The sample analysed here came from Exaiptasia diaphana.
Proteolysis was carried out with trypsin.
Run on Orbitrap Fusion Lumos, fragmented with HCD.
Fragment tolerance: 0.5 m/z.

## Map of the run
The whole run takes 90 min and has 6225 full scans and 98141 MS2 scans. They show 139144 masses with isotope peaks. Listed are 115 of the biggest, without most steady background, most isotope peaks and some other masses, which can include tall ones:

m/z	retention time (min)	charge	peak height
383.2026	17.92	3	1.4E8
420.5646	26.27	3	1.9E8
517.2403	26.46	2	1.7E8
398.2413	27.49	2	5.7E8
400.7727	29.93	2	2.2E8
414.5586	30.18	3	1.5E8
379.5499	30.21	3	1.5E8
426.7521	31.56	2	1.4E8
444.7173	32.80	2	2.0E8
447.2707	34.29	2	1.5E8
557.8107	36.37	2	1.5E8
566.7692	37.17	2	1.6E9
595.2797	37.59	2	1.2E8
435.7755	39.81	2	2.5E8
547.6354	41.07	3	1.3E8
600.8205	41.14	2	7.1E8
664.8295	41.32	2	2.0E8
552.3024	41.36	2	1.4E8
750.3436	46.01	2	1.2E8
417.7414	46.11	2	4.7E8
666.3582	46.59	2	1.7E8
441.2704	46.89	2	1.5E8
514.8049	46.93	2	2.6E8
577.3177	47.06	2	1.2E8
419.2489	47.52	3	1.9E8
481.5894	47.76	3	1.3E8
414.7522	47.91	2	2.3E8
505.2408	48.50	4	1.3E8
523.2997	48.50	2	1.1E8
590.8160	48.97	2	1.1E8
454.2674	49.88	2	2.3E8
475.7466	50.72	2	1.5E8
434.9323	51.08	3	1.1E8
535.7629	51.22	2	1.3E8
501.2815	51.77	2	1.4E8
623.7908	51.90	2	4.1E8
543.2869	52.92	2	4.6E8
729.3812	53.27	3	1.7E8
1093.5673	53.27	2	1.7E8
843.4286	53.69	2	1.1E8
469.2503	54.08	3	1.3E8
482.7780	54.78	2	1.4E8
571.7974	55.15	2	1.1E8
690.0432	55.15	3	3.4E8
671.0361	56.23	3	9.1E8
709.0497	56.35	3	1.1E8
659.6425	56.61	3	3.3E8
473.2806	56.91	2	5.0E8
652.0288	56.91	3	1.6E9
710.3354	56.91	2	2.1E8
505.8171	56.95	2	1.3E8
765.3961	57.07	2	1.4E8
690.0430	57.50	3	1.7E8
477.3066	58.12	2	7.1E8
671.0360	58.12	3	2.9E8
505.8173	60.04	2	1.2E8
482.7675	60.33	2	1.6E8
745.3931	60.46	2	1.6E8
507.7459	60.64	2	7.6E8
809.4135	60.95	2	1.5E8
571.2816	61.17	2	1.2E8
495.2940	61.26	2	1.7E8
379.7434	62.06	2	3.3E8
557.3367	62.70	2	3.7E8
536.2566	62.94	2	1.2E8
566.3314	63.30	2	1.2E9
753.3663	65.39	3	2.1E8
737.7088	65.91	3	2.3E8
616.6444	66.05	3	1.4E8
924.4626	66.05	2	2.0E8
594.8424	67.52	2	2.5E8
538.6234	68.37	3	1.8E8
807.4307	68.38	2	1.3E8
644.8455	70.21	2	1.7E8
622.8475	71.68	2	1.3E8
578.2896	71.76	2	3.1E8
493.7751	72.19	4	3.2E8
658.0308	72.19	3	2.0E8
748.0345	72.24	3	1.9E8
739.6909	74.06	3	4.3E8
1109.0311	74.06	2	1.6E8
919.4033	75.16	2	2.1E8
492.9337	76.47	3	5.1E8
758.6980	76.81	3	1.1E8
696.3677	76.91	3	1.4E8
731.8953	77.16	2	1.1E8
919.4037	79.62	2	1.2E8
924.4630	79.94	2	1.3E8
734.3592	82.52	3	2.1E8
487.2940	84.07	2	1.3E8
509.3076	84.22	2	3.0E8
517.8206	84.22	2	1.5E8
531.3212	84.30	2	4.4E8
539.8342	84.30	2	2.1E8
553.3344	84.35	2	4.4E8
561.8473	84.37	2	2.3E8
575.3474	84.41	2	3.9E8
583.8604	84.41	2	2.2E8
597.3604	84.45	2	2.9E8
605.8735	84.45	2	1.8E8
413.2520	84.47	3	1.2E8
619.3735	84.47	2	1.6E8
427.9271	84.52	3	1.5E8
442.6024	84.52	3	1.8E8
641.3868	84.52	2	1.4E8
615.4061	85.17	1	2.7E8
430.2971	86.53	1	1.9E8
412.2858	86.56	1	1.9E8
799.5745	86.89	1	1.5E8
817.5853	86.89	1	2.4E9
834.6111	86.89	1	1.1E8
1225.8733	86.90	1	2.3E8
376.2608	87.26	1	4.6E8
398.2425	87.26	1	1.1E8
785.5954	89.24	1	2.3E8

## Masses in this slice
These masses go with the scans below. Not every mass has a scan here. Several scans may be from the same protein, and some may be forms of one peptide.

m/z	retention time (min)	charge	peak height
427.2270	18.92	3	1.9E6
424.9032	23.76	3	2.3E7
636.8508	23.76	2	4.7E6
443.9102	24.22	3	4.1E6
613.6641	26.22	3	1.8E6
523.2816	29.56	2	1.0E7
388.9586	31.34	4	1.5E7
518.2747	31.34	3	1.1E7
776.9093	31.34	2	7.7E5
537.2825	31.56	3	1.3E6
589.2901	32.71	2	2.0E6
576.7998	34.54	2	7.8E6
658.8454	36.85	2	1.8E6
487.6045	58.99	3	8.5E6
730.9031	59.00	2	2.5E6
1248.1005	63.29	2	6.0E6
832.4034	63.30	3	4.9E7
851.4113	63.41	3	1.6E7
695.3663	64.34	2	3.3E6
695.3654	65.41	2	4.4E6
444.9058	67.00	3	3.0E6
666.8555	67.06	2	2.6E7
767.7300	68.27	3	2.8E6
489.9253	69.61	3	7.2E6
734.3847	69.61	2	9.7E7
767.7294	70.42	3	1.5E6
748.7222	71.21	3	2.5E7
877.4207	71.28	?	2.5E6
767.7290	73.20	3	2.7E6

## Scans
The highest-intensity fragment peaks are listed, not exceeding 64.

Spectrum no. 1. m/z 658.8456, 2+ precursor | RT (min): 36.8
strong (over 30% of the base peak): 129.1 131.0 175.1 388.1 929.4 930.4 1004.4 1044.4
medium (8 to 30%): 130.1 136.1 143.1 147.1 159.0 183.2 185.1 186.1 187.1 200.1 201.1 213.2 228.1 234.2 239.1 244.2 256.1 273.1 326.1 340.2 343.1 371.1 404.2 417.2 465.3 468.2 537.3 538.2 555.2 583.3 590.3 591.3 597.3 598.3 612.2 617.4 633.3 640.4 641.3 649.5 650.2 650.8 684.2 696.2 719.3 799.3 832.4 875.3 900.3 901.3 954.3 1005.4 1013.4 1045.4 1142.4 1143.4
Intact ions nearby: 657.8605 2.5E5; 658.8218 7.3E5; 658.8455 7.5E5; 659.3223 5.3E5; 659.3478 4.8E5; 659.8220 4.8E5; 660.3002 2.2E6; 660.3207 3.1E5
Call: VRE[+57.0215]LESEIER
Confidence: moderate
Labelled peaks:
- 175.1: y1
- 417.2: y3
- 633.3: y5
- 875.3: y7
- 256.1: b2
- 555.2: b4
- 684.2: b5
- 900.3: b7
- 1013.4: b8
- 1142.4: b9
- 1044.4: y8-NH3
- 239.1: b2-NH3
- 537.3: b4-H2O
- 538.2: b4-NH3
- 228.1: a2
- 901.3: b7+i
- 1045.4: y8-NH3+i
- 1143.4: b9+i

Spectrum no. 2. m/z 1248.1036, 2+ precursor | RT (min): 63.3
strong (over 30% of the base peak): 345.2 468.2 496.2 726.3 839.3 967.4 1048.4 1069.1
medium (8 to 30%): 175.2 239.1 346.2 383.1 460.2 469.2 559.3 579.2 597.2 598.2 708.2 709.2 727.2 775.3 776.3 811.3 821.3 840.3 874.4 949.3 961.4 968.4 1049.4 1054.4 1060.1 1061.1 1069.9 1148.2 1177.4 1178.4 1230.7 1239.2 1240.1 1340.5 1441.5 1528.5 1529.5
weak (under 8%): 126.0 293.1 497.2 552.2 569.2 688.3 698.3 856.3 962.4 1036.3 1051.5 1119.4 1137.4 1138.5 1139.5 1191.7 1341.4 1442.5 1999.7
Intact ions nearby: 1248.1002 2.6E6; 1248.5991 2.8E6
Call: ISSAHTELQSTYESSVSEVDGLR
Confidence: very high
Labelled peaks:
- 175.2: y1
- 345.2: y3
- 460.2: y4
- 559.3: y5
- 688.3: y6
- 775.3: y7
- 874.4: y8
- 961.4: y9
- 1048.4: y10
- 1177.4: y11
- 1340.5: y12
- 1441.5: y13
- 1528.5: y14
- 1069.1: y19(2+)
- 1148.2: y21(2+)
- 1191.7: y22(2+)
- 496.2: b5
- 597.2: b6
- 726.3: b7
- 839.3: b8
- 967.4: b9
- 1054.4: b10
- 856.3: y8-H2O
- 1060.1: y19-H2O(2+)
- 579.2: b6-H2O
- 708.2: b7-H2O
- 821.3: b8-H2O
- 949.3: b9-H2O
- 1036.3: b10-H2O
- 1137.4: b11-H2O
- 468.2: a5
- 569.2: a6
- 698.3: a7
- 811.3: a8
- 1239.2: precursor-H2O(2+)
- 497.2: b5+i
- 598.2: b6+i
- 709.2: b7-H2O+i
- 727.2: b7+i
- 776.3: y7+i
- 840.3: b8+i
- 962.4: y9+i
- 968.4: b9+i
- 1049.4: y10+i
- 1178.4: y11+i
- 1341.4: y12+i
- 1442.5: y13+i
- 1529.5: y14+i

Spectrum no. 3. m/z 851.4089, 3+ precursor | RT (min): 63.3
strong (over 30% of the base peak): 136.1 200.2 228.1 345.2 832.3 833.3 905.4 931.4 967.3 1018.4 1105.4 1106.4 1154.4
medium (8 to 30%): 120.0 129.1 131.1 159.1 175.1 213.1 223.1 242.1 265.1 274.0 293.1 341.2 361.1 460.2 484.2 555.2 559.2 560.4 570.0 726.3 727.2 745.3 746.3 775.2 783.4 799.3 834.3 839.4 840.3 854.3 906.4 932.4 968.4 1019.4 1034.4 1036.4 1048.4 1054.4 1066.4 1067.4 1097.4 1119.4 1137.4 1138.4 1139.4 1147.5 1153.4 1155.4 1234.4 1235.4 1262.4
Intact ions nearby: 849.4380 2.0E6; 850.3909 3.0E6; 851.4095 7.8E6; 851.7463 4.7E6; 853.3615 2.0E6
Call: none found

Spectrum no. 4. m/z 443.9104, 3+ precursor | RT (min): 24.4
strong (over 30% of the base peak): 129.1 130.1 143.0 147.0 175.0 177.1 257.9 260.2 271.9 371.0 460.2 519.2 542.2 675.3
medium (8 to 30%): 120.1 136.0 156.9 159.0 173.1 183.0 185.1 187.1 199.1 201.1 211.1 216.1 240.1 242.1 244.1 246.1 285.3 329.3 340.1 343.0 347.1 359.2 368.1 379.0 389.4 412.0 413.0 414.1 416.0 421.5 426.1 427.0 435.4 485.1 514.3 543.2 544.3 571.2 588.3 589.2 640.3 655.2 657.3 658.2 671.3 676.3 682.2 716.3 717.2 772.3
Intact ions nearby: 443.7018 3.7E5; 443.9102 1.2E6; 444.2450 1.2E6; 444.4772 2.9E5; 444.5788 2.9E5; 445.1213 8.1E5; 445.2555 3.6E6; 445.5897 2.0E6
Call: ARQE[+57.0215]LSQAELK
Confidence: low
Other contenders: [+57.0215]-ARQELSQAELK, very low
Same sequence; the site is what is uncertain.
Labelled peaks, assuming the first:
- 147.0: y1
- 260.2: y2
- 460.2: y4
- 588.3: y5
- 675.3: y6
- 542.2: b4
- 271.9: b4(2+)
- 655.2: b5
- 129.1: y1-H2O
- 242.1: y2-H2O
- 211.1: b2-NH3
- 543.2: b4+i
- 676.3: y6+i

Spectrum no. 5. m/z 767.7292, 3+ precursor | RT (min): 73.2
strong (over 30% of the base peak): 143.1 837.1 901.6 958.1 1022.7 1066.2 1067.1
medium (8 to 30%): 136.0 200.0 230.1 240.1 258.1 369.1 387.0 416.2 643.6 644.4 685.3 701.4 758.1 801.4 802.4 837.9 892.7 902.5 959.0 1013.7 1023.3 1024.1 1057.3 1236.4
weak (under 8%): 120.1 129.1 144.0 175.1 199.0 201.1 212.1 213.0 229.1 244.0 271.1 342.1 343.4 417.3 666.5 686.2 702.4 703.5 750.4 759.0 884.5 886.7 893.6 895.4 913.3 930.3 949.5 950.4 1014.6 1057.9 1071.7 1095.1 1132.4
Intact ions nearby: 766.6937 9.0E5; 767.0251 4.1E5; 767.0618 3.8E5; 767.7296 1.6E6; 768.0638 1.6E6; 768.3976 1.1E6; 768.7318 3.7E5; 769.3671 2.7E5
Call: [+57.0215]-ISELEASIDSLRVENGDLQR
Confidence: moderate
Labelled peaks:
- 175.1: y1
- 416.2: y3
- 930.3: y8
- 643.6: y11(2+)
- 701.4: y12(2+)
- 758.1: y13(2+)
- 801.4: y14(2+)
- 837.1: y15(2+)
- 901.6: y16(2+)
- 958.1: y17(2+)
- 1022.7: y18(2+)
- 1066.2: y19(2+)
- 258.1: b2
- 387.0: b3
- 685.3: y6-NH3
- 892.7: y16-H2O(2+)
- 1013.7: y18-H2O(2+)
- 1057.3: y19-H2O(2+)
- 240.1: b2-H2O
- 369.1: b3-H2O
- 143.1: a1
- 230.1: a2
- 417.3: y3+i
- 686.2: y6-NH3+i

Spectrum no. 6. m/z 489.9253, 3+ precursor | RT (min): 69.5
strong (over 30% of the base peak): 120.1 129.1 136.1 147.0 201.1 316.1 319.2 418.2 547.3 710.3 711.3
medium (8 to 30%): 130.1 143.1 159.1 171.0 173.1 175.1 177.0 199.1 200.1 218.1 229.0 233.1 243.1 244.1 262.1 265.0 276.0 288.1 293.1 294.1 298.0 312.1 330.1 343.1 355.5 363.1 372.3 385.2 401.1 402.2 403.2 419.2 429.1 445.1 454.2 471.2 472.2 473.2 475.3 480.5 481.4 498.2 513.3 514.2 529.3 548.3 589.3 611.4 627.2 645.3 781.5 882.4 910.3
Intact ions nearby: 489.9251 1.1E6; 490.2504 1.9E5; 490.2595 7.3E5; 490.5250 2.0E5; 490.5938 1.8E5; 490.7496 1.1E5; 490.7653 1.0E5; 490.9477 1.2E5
Call: ISDLESLYEVTAK
Confidence: very high
Labelled peaks:
- 147.0: y1
- 218.1: y2
- 319.2: y3
- 418.2: y4
- 547.3: y5
- 710.3: y6
- 910.3: y8
- 201.1: b2
- 316.1: b3
- 429.1: b4
- 645.3: b6
- 129.1: y1-H2O
- 200.1: y2-H2O
- 529.3: y5-H2O
- 298.0: b3-H2O
- 627.2: b6-H2O
- 173.1: a2
- 288.1: a3
- 136.1: immonium Y
- 548.3: y5+i
- 711.3: y6+i

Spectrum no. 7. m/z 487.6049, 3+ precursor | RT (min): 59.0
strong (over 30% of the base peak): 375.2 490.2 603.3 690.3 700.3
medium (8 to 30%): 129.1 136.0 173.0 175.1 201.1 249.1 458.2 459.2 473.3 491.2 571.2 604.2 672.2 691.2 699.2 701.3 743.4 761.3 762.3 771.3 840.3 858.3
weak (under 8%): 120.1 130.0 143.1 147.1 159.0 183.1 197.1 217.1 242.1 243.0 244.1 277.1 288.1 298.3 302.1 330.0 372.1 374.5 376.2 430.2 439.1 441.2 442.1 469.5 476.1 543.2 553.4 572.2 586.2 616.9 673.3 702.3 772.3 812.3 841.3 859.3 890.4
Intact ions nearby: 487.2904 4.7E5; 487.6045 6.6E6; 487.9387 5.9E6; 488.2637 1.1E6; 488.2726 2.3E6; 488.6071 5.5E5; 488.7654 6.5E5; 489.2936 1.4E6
Call: KISELEASIDSLR
Confidence: very high
Labelled peaks:
- 175.1: y1
- 288.1: y2
- 375.2: y3
- 490.2: y4
- 603.3: y5
- 302.1: y5(2+)
- 690.3: y6
- 761.3: y7
- 890.4: y8
- 242.1: b2
- 458.2: b4
- 571.2: b5
- 700.3: b6
- 771.3: b7
- 858.3: b8
- 473.3: y4-NH3
- 586.2: y5-NH3
- 441.2: b4-NH3
- 840.3: b8-H2O
- 743.4: y7-H2O or a7
- 376.2: y3+i
- 491.2: y4+i
- 572.2: b5+i
- 604.2: y5+i
- 691.2: y6+i
- 701.3: b6+i
- 762.3: y7+i
- 772.3: b7+i
- 859.3: b8+i

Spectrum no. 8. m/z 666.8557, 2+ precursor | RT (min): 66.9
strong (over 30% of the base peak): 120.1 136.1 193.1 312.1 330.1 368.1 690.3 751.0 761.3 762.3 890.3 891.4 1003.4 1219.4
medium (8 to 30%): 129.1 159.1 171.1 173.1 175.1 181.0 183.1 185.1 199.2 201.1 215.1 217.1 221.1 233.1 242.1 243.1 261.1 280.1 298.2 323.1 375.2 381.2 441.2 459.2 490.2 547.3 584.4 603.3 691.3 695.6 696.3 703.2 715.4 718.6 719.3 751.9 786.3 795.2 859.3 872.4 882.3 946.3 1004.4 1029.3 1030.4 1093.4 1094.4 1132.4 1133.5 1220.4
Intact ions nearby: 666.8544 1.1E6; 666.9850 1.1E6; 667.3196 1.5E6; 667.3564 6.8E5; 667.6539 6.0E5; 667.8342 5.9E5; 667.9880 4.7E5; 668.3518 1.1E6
Against scan 7, the neutral mass is about 128.10 Da lighter. The peaks in common include scan 7's y1, y3, y4, y5, y6, y7 and y8. Shifted by that mass: that scan's b4 to 330.1 (b3 here).
Call: ISELEASIDSLR
Confidence: very high
Labelled peaks:
- 175.1: y1
- 375.2: y3
- 490.2: y4
- 603.3: y5
- 690.3: y6
- 761.3: y7
- 381.2: y7(2+)
- 890.3: y8
- 1003.4: y9
- 1132.4: y10
- 1219.4: y11
- 201.1: b2
- 330.1: b3
- 872.4: y8-H2O
- 183.1: b2-H2O
- 312.1: b3-H2O
- 173.1: a2
- 691.3: y6+i
- 762.3: y7+i
- 891.4: y8+i
- 1004.4: y9+i
- 1133.5: y10+i
- 1220.4: y11+i

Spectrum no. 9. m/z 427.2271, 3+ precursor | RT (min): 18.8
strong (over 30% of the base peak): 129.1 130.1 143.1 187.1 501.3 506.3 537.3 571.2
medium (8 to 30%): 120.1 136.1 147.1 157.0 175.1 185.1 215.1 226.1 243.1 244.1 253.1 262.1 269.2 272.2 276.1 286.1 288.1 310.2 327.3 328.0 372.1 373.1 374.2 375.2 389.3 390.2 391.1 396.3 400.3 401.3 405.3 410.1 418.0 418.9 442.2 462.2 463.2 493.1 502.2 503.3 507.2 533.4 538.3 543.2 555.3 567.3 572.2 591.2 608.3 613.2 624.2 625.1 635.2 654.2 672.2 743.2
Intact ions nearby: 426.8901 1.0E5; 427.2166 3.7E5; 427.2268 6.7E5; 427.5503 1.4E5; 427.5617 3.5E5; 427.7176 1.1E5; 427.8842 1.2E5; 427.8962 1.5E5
Call: [+57.0215]-LRDETAFKDK
Confidence: high
Labelled peaks:
- 147.1: y1
- 262.1: y2
- 390.2: y3
- 537.3: y4
- 608.3: y5
- 555.3: y9(2+)
- 442.2: b3
- 571.2: b4
- 286.1: b4(2+)
- 672.2: b5
- 743.2: b6
- 567.3: b9(2+)
- 129.1: y1-H2O
- 244.1: y2-H2O
- 310.2: b2-NH3
- 143.1: a1
- 372.1: b6(2+) or y3-H2O
- 120.1: immonium F
- 538.3: y4+i
- 572.2: b4+i

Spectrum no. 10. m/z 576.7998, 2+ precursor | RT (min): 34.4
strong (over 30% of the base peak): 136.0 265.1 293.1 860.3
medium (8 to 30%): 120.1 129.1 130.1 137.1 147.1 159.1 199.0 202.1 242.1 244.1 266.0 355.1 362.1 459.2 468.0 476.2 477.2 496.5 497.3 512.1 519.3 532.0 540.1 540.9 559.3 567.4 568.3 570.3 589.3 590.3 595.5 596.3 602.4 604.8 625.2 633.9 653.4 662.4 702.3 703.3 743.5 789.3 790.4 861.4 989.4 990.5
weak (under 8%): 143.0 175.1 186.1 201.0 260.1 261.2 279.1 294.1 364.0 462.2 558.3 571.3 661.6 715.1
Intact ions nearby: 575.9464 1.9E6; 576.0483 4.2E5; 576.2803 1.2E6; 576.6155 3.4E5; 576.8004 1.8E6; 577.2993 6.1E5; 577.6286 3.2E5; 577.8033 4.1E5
Call: YEASLINSQK
Confidence: very high
Labelled peaks:
- 147.1: y1
- 362.1: y3
- 476.2: y4
- 589.3: y5
- 702.3: y6
- 789.3: y7
- 860.3: y8
- 989.4: y9
- 293.1: b2
- 364.0: b3
- 129.1: y1-H2O
- 459.2: y4-NH3
- 265.1: a2
- 477.2: y4+i
- 590.3: y5+i
- 790.4: y7+i
- 861.4: y8+i
- 990.5: y9+i

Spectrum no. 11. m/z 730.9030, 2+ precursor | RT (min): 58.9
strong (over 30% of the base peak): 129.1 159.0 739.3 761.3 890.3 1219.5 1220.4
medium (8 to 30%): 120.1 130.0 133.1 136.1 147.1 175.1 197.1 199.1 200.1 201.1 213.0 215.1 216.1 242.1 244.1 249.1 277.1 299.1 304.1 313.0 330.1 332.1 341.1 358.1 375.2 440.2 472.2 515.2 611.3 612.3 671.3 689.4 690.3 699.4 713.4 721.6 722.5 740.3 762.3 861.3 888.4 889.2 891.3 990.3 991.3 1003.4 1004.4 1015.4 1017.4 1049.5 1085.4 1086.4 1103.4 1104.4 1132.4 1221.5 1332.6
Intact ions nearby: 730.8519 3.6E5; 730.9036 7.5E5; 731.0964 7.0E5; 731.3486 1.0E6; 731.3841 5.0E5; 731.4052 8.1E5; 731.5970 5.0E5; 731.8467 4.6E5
The same neutral mass as scan 7, in a different charge state and at about the same time. The peaks in common include that scan's b2, y1, y3, y6, y7 and y8.
Call: KISELEASIDSLR
Confidence: very high
Labelled peaks:
- 175.1: y1
- 375.2: y3
- 690.3: y6
- 761.3: y7
- 890.3: y8
- 1003.4: y9
- 1132.4: y10
- 1219.5: y11
- 1332.6: y12
- 242.1: b2
- 358.1: y3-NH3
- 472.2: y4-H2O
- 440.2: b4-H2O
- 762.3: y7+i
- 891.3: y8+i
- 1004.4: y9+i
- 1220.4: y11+i

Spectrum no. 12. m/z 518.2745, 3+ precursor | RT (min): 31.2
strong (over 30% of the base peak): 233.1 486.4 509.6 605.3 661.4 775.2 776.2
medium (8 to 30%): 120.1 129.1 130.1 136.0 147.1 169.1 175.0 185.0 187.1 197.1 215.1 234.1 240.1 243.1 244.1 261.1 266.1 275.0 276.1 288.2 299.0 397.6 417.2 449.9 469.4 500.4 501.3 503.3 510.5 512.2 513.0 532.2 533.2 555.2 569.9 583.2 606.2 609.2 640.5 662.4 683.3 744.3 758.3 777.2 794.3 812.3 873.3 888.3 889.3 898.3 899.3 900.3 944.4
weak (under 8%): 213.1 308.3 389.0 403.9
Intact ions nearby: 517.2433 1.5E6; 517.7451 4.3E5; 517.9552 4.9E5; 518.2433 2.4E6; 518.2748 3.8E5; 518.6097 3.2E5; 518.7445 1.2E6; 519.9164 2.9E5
Call: ETIAGHAADALNNKK
Confidence: very high
Labelled peaks:
- 147.1: y1
- 275.0: y2
- 389.0: y3
- 503.3: y4
- 873.3: y8
- 944.4: y9
- 569.9: y11(2+)
- 605.3: y12(2+)
- 403.9: y12(3+)
- 609.2: b6
- 469.4: b10(2+)
- 486.4: y4-NH3
- 213.1: b2-H2O

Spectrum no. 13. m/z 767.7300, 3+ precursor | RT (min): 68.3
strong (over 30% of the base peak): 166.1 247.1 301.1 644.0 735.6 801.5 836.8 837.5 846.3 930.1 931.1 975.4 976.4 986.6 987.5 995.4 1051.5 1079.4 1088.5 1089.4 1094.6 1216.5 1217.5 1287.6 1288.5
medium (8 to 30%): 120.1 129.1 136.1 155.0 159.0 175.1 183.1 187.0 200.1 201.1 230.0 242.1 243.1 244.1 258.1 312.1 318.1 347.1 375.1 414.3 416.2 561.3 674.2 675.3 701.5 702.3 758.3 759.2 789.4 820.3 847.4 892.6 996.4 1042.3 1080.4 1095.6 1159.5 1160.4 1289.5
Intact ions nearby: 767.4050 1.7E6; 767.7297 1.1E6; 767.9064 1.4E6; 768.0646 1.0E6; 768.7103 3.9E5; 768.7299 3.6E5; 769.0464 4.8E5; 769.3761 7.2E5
Call: ISELE[+57.0215]ASIDSLRVENGDLQR
Confidence: moderate
Labelled peaks:
- 175.1: y1
- 416.2: y3
- 644.0: y11(2+)
- 701.5: y12(2+)
- 758.3: y13(2+)
- 801.5: y14(2+)
- 836.8: y15(2+)
- 930.1: y16(2+)
- 986.6: y17(2+)
- 1051.5: y18(2+)
- 1094.6: y19(2+)
- 183.1: b2-H2O
- 312.1: b3-H2O

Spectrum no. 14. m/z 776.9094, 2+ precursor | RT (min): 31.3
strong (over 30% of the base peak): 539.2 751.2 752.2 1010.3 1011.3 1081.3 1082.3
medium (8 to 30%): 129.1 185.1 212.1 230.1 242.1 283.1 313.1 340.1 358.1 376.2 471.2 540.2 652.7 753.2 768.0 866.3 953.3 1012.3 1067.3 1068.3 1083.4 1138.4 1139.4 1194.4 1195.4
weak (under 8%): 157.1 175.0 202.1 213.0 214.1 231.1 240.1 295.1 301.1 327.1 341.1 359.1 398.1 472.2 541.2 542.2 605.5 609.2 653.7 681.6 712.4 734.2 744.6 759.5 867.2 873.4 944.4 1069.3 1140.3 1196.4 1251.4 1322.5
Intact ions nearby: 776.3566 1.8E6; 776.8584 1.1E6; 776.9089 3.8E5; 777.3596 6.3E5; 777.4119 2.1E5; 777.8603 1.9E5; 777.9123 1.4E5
The same neutral mass as scan 12, in a different charge state and at about the same time. Shared peaks include that scan's b6, y8 and y9.
Call: ETIAGHAADALNNKK
Confidence: very high
Labelled peaks:
- 873.4: y8
- 944.4: y9
- 1081.3: y10
- 1138.4: y11
- 1322.5: y13
- 712.4: y14(2+)
- 609.2: b6
- 751.2: b8
- 376.2: b8(2+)
- 866.3: b9
- 129.1: y1-H2O
- 652.7: y13-H2O(2+)
- 768.0: precursor-H2O(2+)
- 752.2: b8+i
- 867.2: b9+i
- 1082.3: y10+i
- 1139.4: y11+i

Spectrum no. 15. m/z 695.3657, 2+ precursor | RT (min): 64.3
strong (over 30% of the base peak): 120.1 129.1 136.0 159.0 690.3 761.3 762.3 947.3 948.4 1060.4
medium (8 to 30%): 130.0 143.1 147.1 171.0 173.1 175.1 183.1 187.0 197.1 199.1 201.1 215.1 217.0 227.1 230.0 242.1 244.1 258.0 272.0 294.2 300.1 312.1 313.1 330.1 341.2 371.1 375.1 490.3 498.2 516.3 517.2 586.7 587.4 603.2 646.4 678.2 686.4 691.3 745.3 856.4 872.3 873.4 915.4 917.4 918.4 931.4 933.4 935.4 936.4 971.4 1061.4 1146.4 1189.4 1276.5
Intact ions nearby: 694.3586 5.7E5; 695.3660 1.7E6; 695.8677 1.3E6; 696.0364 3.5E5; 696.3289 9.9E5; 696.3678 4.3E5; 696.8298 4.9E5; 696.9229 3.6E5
Compared with scan 8, this peptide measures about 57.02 Da heavier. Recurring here: scan 8's b2, b3, y1, y3, y4, y5, y6 and y7. Shifted by that mass: that scan's y8 to 947.3, y9 to 1060.4, y10 to 1189.4, y11 to 1276.5.
Call: ISELE[+57.0215]ASIDSLR
Confidence: high
Labelled peaks:
- 175.1: y1
- 375.1: y3
- 490.3: y4
- 603.2: y5
- 690.3: y6
- 761.3: y7
- 947.3: y8
- 1060.4: y9
- 1189.4: y10
- 1276.5: y11
- 201.1: b2
- 330.1: b3
- 183.1: b2-H2O
- 312.1: b3-H2O
- 173.1: a2
- 686.4: precursor-H2O(2+)
- 691.3: y6+i
- 762.3: y7+i
- 948.4: y8+i
- 1061.4: y9+i

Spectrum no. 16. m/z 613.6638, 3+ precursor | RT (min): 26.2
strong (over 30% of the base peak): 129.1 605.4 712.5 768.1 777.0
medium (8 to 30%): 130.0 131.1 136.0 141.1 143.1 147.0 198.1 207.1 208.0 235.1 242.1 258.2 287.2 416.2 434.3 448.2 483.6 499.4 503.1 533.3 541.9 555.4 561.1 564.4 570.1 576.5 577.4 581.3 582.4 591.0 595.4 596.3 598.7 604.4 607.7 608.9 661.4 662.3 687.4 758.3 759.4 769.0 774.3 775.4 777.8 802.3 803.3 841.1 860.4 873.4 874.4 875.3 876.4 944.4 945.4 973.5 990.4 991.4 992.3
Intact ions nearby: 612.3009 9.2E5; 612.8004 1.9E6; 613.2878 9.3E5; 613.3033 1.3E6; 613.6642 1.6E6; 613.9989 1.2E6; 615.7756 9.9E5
Relative to scan 14, the neutral mass is about 286.17 Da heavier. Recurring here: scan 14's y8, y9 and y14(2+).
Call: [+57.0215]-TKETIAGHAADALNNKK
Confidence: low
Other contenders: TK[+57.0215]ETIAGHAADALNNKK, very low
Same sequence; the site is what is uncertain.
Labelled peaks, assuming the first:
- 147.0: y1
- 503.1: y4
- 687.4: y6
- 802.3: y7
- 873.4: y8
- 944.4: y9
- 605.4: y12(2+)
- 712.5: y14(2+)
- 777.0: y15(2+)
- 841.1: y16(2+)
- 287.2: b2
- 416.2: b3
- 758.3: b7
- 448.2: b8(2+)
- 483.6: b9(2+)
- 129.1: y1-H2O
- 258.2: y2-NH3
- 768.1: y15-H2O(2+)
- 131.1: a1
- 607.7: precursor-H2O(3+)
- 874.4: y8+i
- 945.4: y9+i

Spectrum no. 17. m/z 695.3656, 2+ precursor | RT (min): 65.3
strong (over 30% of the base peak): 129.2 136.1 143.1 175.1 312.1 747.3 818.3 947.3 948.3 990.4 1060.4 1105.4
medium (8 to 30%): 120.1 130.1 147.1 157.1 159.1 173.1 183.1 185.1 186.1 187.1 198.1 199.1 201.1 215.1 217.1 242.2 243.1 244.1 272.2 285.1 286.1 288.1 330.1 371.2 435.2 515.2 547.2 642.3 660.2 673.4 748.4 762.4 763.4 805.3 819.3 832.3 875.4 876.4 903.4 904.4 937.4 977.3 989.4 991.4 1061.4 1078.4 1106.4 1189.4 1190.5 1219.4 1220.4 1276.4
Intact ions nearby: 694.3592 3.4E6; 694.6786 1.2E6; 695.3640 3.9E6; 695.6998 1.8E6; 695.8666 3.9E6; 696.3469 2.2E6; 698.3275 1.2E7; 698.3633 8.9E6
The same precursor as scan 15. A modification may sit on another residue here, which would move the fragments between the two sites. The peaks in common include that scan's b2, b3, y1, y8, y9, y10 and y11.
Call: ISELEASID[+57.0215]SLR
Confidence: moderate
Labelled peaks:
- 175.1: y1
- 288.1: y2
- 547.2: y4
- 660.2: y5
- 747.3: y6
- 818.3: y7
- 947.3: y8
- 1060.4: y9
- 1189.4: y10
- 1276.4: y11
- 201.1: b2
- 330.1: b3
- 157.1: y1-H2O
- 642.3: y5-H2O
- 183.1: b2-H2O
- 312.1: b3-H2O
- 173.1: a2
- 748.4: y6+i
- 819.3: y7+i
- 948.3: y8+i
- 1061.4: y9+i
- 1190.5: y10+i

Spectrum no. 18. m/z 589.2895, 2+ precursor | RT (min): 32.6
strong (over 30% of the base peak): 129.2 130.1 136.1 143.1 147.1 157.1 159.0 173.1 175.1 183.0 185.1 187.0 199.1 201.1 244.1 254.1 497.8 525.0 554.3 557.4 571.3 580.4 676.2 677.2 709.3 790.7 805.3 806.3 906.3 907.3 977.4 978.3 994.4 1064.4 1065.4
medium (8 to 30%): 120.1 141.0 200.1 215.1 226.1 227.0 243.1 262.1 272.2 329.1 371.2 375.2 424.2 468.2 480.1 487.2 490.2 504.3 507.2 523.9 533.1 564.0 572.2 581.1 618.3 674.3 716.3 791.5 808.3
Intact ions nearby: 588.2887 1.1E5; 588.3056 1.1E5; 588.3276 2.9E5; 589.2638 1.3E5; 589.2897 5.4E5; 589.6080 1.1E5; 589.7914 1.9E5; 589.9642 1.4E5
Call: LSATED[+57.0215]ELSR
Confidence: moderate
Labelled peaks:
- 175.1: y1
- 262.1: y2
- 375.2: y3
- 504.3: y4
- 676.2: y5
- 805.3: y6
- 906.3: y7
- 977.4: y8
- 1064.4: y9
- 201.1: b2
- 272.2: b3
- 674.3: b6
- 157.1: y1-H2O
- 487.2: y4-NH3
- 183.0: b2-H2O
- 254.1: b3-H2O
- 173.1: a2
- 244.1: a3
- 580.4: precursor-H2O(2+)
- 677.2: y5+i
- 806.3: y6+i
- 907.3: y7+i
- 978.3: y8+i
- 1065.4: y9+i

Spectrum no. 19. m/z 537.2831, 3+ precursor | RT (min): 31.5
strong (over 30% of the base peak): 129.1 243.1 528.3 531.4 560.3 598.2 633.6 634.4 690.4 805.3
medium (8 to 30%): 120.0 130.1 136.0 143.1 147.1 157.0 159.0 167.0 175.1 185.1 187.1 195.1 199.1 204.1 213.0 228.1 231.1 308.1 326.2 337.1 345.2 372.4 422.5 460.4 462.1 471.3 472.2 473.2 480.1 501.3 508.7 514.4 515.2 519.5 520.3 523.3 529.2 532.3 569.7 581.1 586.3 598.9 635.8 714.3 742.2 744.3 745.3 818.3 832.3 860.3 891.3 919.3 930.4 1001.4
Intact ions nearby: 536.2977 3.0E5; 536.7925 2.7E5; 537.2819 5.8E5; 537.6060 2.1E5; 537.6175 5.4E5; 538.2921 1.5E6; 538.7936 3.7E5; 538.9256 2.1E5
Relative to scan 12, the neutral mass is about 57.03 Da heavier. Shared peaks include scan 12's y1. Shifted by that mass, divided by the ion's charge: that scan's y4 to 560.3, y8 to 930.4, y9 to 1001.4, y11(2+) to 598.2, y12(2+) to 633.6.
Call: ETIAGHAADALNNK[+57.0215]K
Confidence: moderate
Labelled peaks:
- 147.1: y1
- 560.3: y4
- 744.3: y6
- 930.4: y8
- 1001.4: y9
- 501.3: y9(2+)
- 569.7: y10(2+)
- 598.2: y11(2+)
- 633.6: y12(2+)
- 690.4: y13(2+)
- 231.1: b2
- 129.1: y1-H2O
- 213.0: b2-H2O
- 326.2: b3-H2O
- 531.4: precursor-H2O(3+)

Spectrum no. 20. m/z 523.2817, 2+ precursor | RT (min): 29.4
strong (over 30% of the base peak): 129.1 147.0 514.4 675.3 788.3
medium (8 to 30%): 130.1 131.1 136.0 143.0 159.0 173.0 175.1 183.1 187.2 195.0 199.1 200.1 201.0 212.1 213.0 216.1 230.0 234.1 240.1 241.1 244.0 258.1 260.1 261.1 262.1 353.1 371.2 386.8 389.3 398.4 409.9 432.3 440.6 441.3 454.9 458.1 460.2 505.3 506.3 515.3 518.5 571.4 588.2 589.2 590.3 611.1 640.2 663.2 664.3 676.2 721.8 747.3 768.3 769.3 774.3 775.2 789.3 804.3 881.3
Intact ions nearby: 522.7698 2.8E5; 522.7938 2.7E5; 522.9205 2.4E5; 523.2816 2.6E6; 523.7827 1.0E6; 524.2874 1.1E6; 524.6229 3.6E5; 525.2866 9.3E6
Call: QELSQAELK
Confidence: very high
Labelled peaks:
- 147.0: y1
- 260.1: y2
- 460.2: y4
- 588.2: y5
- 675.3: y6
- 788.3: y7
- 258.1: b2
- 458.1: b4
- 129.1: y1-H2O
- 240.1: b2-H2O
- 353.1: b3-H2O
- 640.2: b6-NH3
- 768.3: b7-H2O
- 230.0: a2
- 371.2: b3 or y3-H2O
- 514.4: precursor-H2O(2+)
- 676.2: y6+i
- 769.3: b7-H2O+i
- 789.3: y7+i

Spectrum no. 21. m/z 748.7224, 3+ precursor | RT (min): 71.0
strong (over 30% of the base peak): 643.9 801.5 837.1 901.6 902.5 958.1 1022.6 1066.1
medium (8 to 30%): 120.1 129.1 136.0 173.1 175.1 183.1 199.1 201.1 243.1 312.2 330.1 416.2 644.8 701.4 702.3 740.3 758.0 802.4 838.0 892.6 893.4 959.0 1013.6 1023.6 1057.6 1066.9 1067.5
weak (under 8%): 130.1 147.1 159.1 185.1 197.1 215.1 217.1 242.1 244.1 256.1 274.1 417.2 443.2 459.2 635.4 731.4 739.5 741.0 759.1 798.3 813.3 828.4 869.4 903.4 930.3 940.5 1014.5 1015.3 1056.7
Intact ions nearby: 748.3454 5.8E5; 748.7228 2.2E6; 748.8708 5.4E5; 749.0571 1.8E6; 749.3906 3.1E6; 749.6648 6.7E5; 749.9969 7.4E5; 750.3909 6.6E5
Compared with scan 15, this peptide measures about 854.43 Da heavier. Shared peaks include scan 15's b2, b3 and y1.
Call: ISELEASIDSLRVENGDLQR
Confidence: very high
Labelled peaks:
- 175.1: y1
- 416.2: y3
- 930.3: y8
- 643.9: y11(2+)
- 701.4: y12(2+)
- 758.0: y13(2+)
- 801.5: y14(2+)
- 837.1: y15(2+)
- 901.6: y16(2+)
- 958.1: y17(2+)
- 1022.6: y18(2+)
- 1066.1: y19(2+)
- 201.1: b2
- 330.1: b3
- 443.2: b4
- 813.3: y7-H2O
- 892.6: y16-H2O(2+)
- 1013.6: y18-H2O(2+)
- 183.1: b2-H2O
- 312.2: b3-H2O
- 940.5: b9-H2O
- 173.1: a2
- 417.2: y3+i

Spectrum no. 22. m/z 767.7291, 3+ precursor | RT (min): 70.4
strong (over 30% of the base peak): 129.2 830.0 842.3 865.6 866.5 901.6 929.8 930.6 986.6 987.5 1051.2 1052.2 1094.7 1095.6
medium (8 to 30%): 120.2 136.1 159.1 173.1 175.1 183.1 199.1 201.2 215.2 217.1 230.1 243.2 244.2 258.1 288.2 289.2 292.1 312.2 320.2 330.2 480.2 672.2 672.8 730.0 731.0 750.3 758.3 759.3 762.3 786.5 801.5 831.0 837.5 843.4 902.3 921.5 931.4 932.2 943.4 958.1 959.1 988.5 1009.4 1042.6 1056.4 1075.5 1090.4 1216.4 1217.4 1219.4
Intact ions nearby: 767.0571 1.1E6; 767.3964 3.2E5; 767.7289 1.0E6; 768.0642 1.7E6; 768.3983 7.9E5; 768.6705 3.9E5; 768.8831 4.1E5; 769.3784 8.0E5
Relative to scan 21, this peptide measures about 57.02 Da heavier. Shared peaks include scan 21's b3 and y1. Moved by the same mass, divided by the ion's charge: scan 21's y11(2+) to 672.2, y13(2+) to 786.5, y14(2+) to 830.0, y15(2+) to 865.6, y16(2+) to 929.8.
Call: ISELEASIDSLRVENGD[+57.0215]LQR
Confidence: low
Other contenders: ISELEASIDSLRVE[+57.0215]NGDLQR, very low
Same sequence; the site is what is uncertain.
Labelled peaks, assuming the first:
- 175.1: y1
- 759.3: y6
- 672.2: y11(2+)
- 786.5: y13(2+)
- 830.0: y14(2+)
- 865.6: y15(2+)
- 929.8: y16(2+)
- 986.6: y17(2+)
- 1051.2: y18(2+)
- 1094.7: y19(2+)
- 330.2: b3
- 958.1: b9
- 943.4: b17(2+)
- 959.1: b9+i

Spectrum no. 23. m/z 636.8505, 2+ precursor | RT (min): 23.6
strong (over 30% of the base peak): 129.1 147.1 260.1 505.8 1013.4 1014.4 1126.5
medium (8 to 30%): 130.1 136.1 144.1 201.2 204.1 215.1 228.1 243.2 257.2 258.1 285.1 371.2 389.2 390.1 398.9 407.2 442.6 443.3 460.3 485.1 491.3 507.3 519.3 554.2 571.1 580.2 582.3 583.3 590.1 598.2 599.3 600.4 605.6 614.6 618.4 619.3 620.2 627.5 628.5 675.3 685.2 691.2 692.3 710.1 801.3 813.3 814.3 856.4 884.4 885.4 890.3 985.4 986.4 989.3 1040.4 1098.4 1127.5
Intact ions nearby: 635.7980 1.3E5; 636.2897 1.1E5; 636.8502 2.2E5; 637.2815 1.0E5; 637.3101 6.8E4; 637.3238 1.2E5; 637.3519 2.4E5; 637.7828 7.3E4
Compared with scan 20, this peptide measures about 227.14 Da heavier. The peaks in common include scan 20's y1, y2, y4 and y6. Moved by the same mass: scan 20's b2 to 485.1 (b4 here), b4 to 685.2 (b6 here).
Call: ARQELSQAELK
Confidence: very high
Labelled peaks:
- 147.1: y1
- 260.1: y2
- 389.2: y3
- 460.3: y4
- 675.3: y6
- 228.1: b2
- 485.1: b4
- 598.2: b5
- 685.2: b6
- 813.3: b7
- 884.4: b8
- 1013.4: b9
- 1126.5: b10
- 129.1: y1-H2O
- 371.2: y3-H2O
- 580.2: b5-H2O
- 856.4: a8
- 985.4: a9
- 814.3: b7+i
- 885.4: b8+i
- 1014.4: b9+i
- 1127.5: b10+i

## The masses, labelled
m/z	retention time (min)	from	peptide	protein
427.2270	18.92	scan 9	[+57.0215]-LRDETAFKDK	Uncharacterized protein (A0A913WWE5)
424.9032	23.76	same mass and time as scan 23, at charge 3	ARQELSQAELK	Uncharacterized protein (A0A913WWE5)
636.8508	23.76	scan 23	ARQELSQAELK	Uncharacterized protein (A0A913WWE5)
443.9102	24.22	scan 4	ARQE[+57.0215]LSQAELK (only a guess)	Uncharacterized protein (A0A913WWE5), if the peptide is right
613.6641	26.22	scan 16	[+57.0215]-TKETIAGHAADALNNKK (uncertain)	Uncharacterized protein (A0A913WWE5), if the peptide is right
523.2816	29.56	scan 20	QELSQAELK	Uncharacterized protein (A0A913WWE5)
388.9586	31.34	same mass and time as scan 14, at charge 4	ETIAGHAADALNNKK	Uncharacterized protein (A0A913WWE5)
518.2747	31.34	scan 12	ETIAGHAADALNNKK	Uncharacterized protein (A0A913WWE5)
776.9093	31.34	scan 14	ETIAGHAADALNNKK	Uncharacterized protein (A0A913WWE5)
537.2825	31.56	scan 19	ETIAGHAADALNNK[+57.0215]K (uncertain)	Uncharacterized protein (A0A913WWE5), if the peptide is right
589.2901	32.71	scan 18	LSATED[+57.0215]ELSR (uncertain)	Uncharacterized protein (A0A913WWE5), if the peptide is right
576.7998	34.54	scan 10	YEASLINSQK	Uncharacterized protein (A0A913WWE5)
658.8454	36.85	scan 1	VRE[+57.0215]LESEIER (uncertain)	Uncharacterized protein (A0A913WWE5), if the peptide is right
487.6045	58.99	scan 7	KISELEASIDSLR	Uncharacterized protein (A0A913WWE5)
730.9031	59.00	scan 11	KISELEASIDSLR	Uncharacterized protein (A0A913WWE5)
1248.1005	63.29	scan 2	ISSAHTELQSTYESSVSEVDGLR	Uncharacterized protein (A0A913WWE5)
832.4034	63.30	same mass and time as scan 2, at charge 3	ISSAHTELQSTYESSVSEVDGLR	Uncharacterized protein (A0A913WWE5)
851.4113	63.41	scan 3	unlabelled	-
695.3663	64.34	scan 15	ISELE[+57.0215]ASIDSLR	Uncharacterized protein (A0A913WWE5)
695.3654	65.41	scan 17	ISELEASID[+57.0215]SLR (uncertain)	Uncharacterized protein (A0A913WWE5), if the peptide is right
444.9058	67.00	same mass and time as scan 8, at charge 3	ISELEASIDSLR	Uncharacterized protein (A0A913WWE5)
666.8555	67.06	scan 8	ISELEASIDSLR	Uncharacterized protein (A0A913WWE5)
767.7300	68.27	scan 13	ISELE[+57.0215]ASIDSLRVENGDLQR (uncertain)	Uncharacterized protein (A0A913WWE5), if the peptide is right
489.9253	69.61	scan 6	ISDLESLYEVTAK	Uncharacterized protein (A0A913WWE5)
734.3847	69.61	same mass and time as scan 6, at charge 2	ISDLESLYEVTAK	Uncharacterized protein (A0A913WWE5)
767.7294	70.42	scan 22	ISELEASIDSLRVENGD[+57.0215]LQR (uncertain)	Uncharacterized protein (A0A913WWE5), if the peptide is right
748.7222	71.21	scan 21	ISELEASIDSLRVENGDLQR	Uncharacterized protein (A0A913WWE5)
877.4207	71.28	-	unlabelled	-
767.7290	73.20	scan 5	[+57.0215]-ISELEASIDSLRVENGDLQR (uncertain)	Uncharacterized protein (A0A913WWE5), if the peptide is right

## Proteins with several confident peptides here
- Scans 2, 6, 7, 8, 9, 10, 11, 12, 14, 15, 20, 21 and 23: 10 peptides of Uncharacterized protein (A0A913WWE5). These scans cover residues 250-259, 280-294, 299-308, 327-337, 358-378, 425-447 and 457-469 of its 2825 residues. Scans 1, 4, 5, 13, 16, 17, 18, 19 and 22 may belong here too.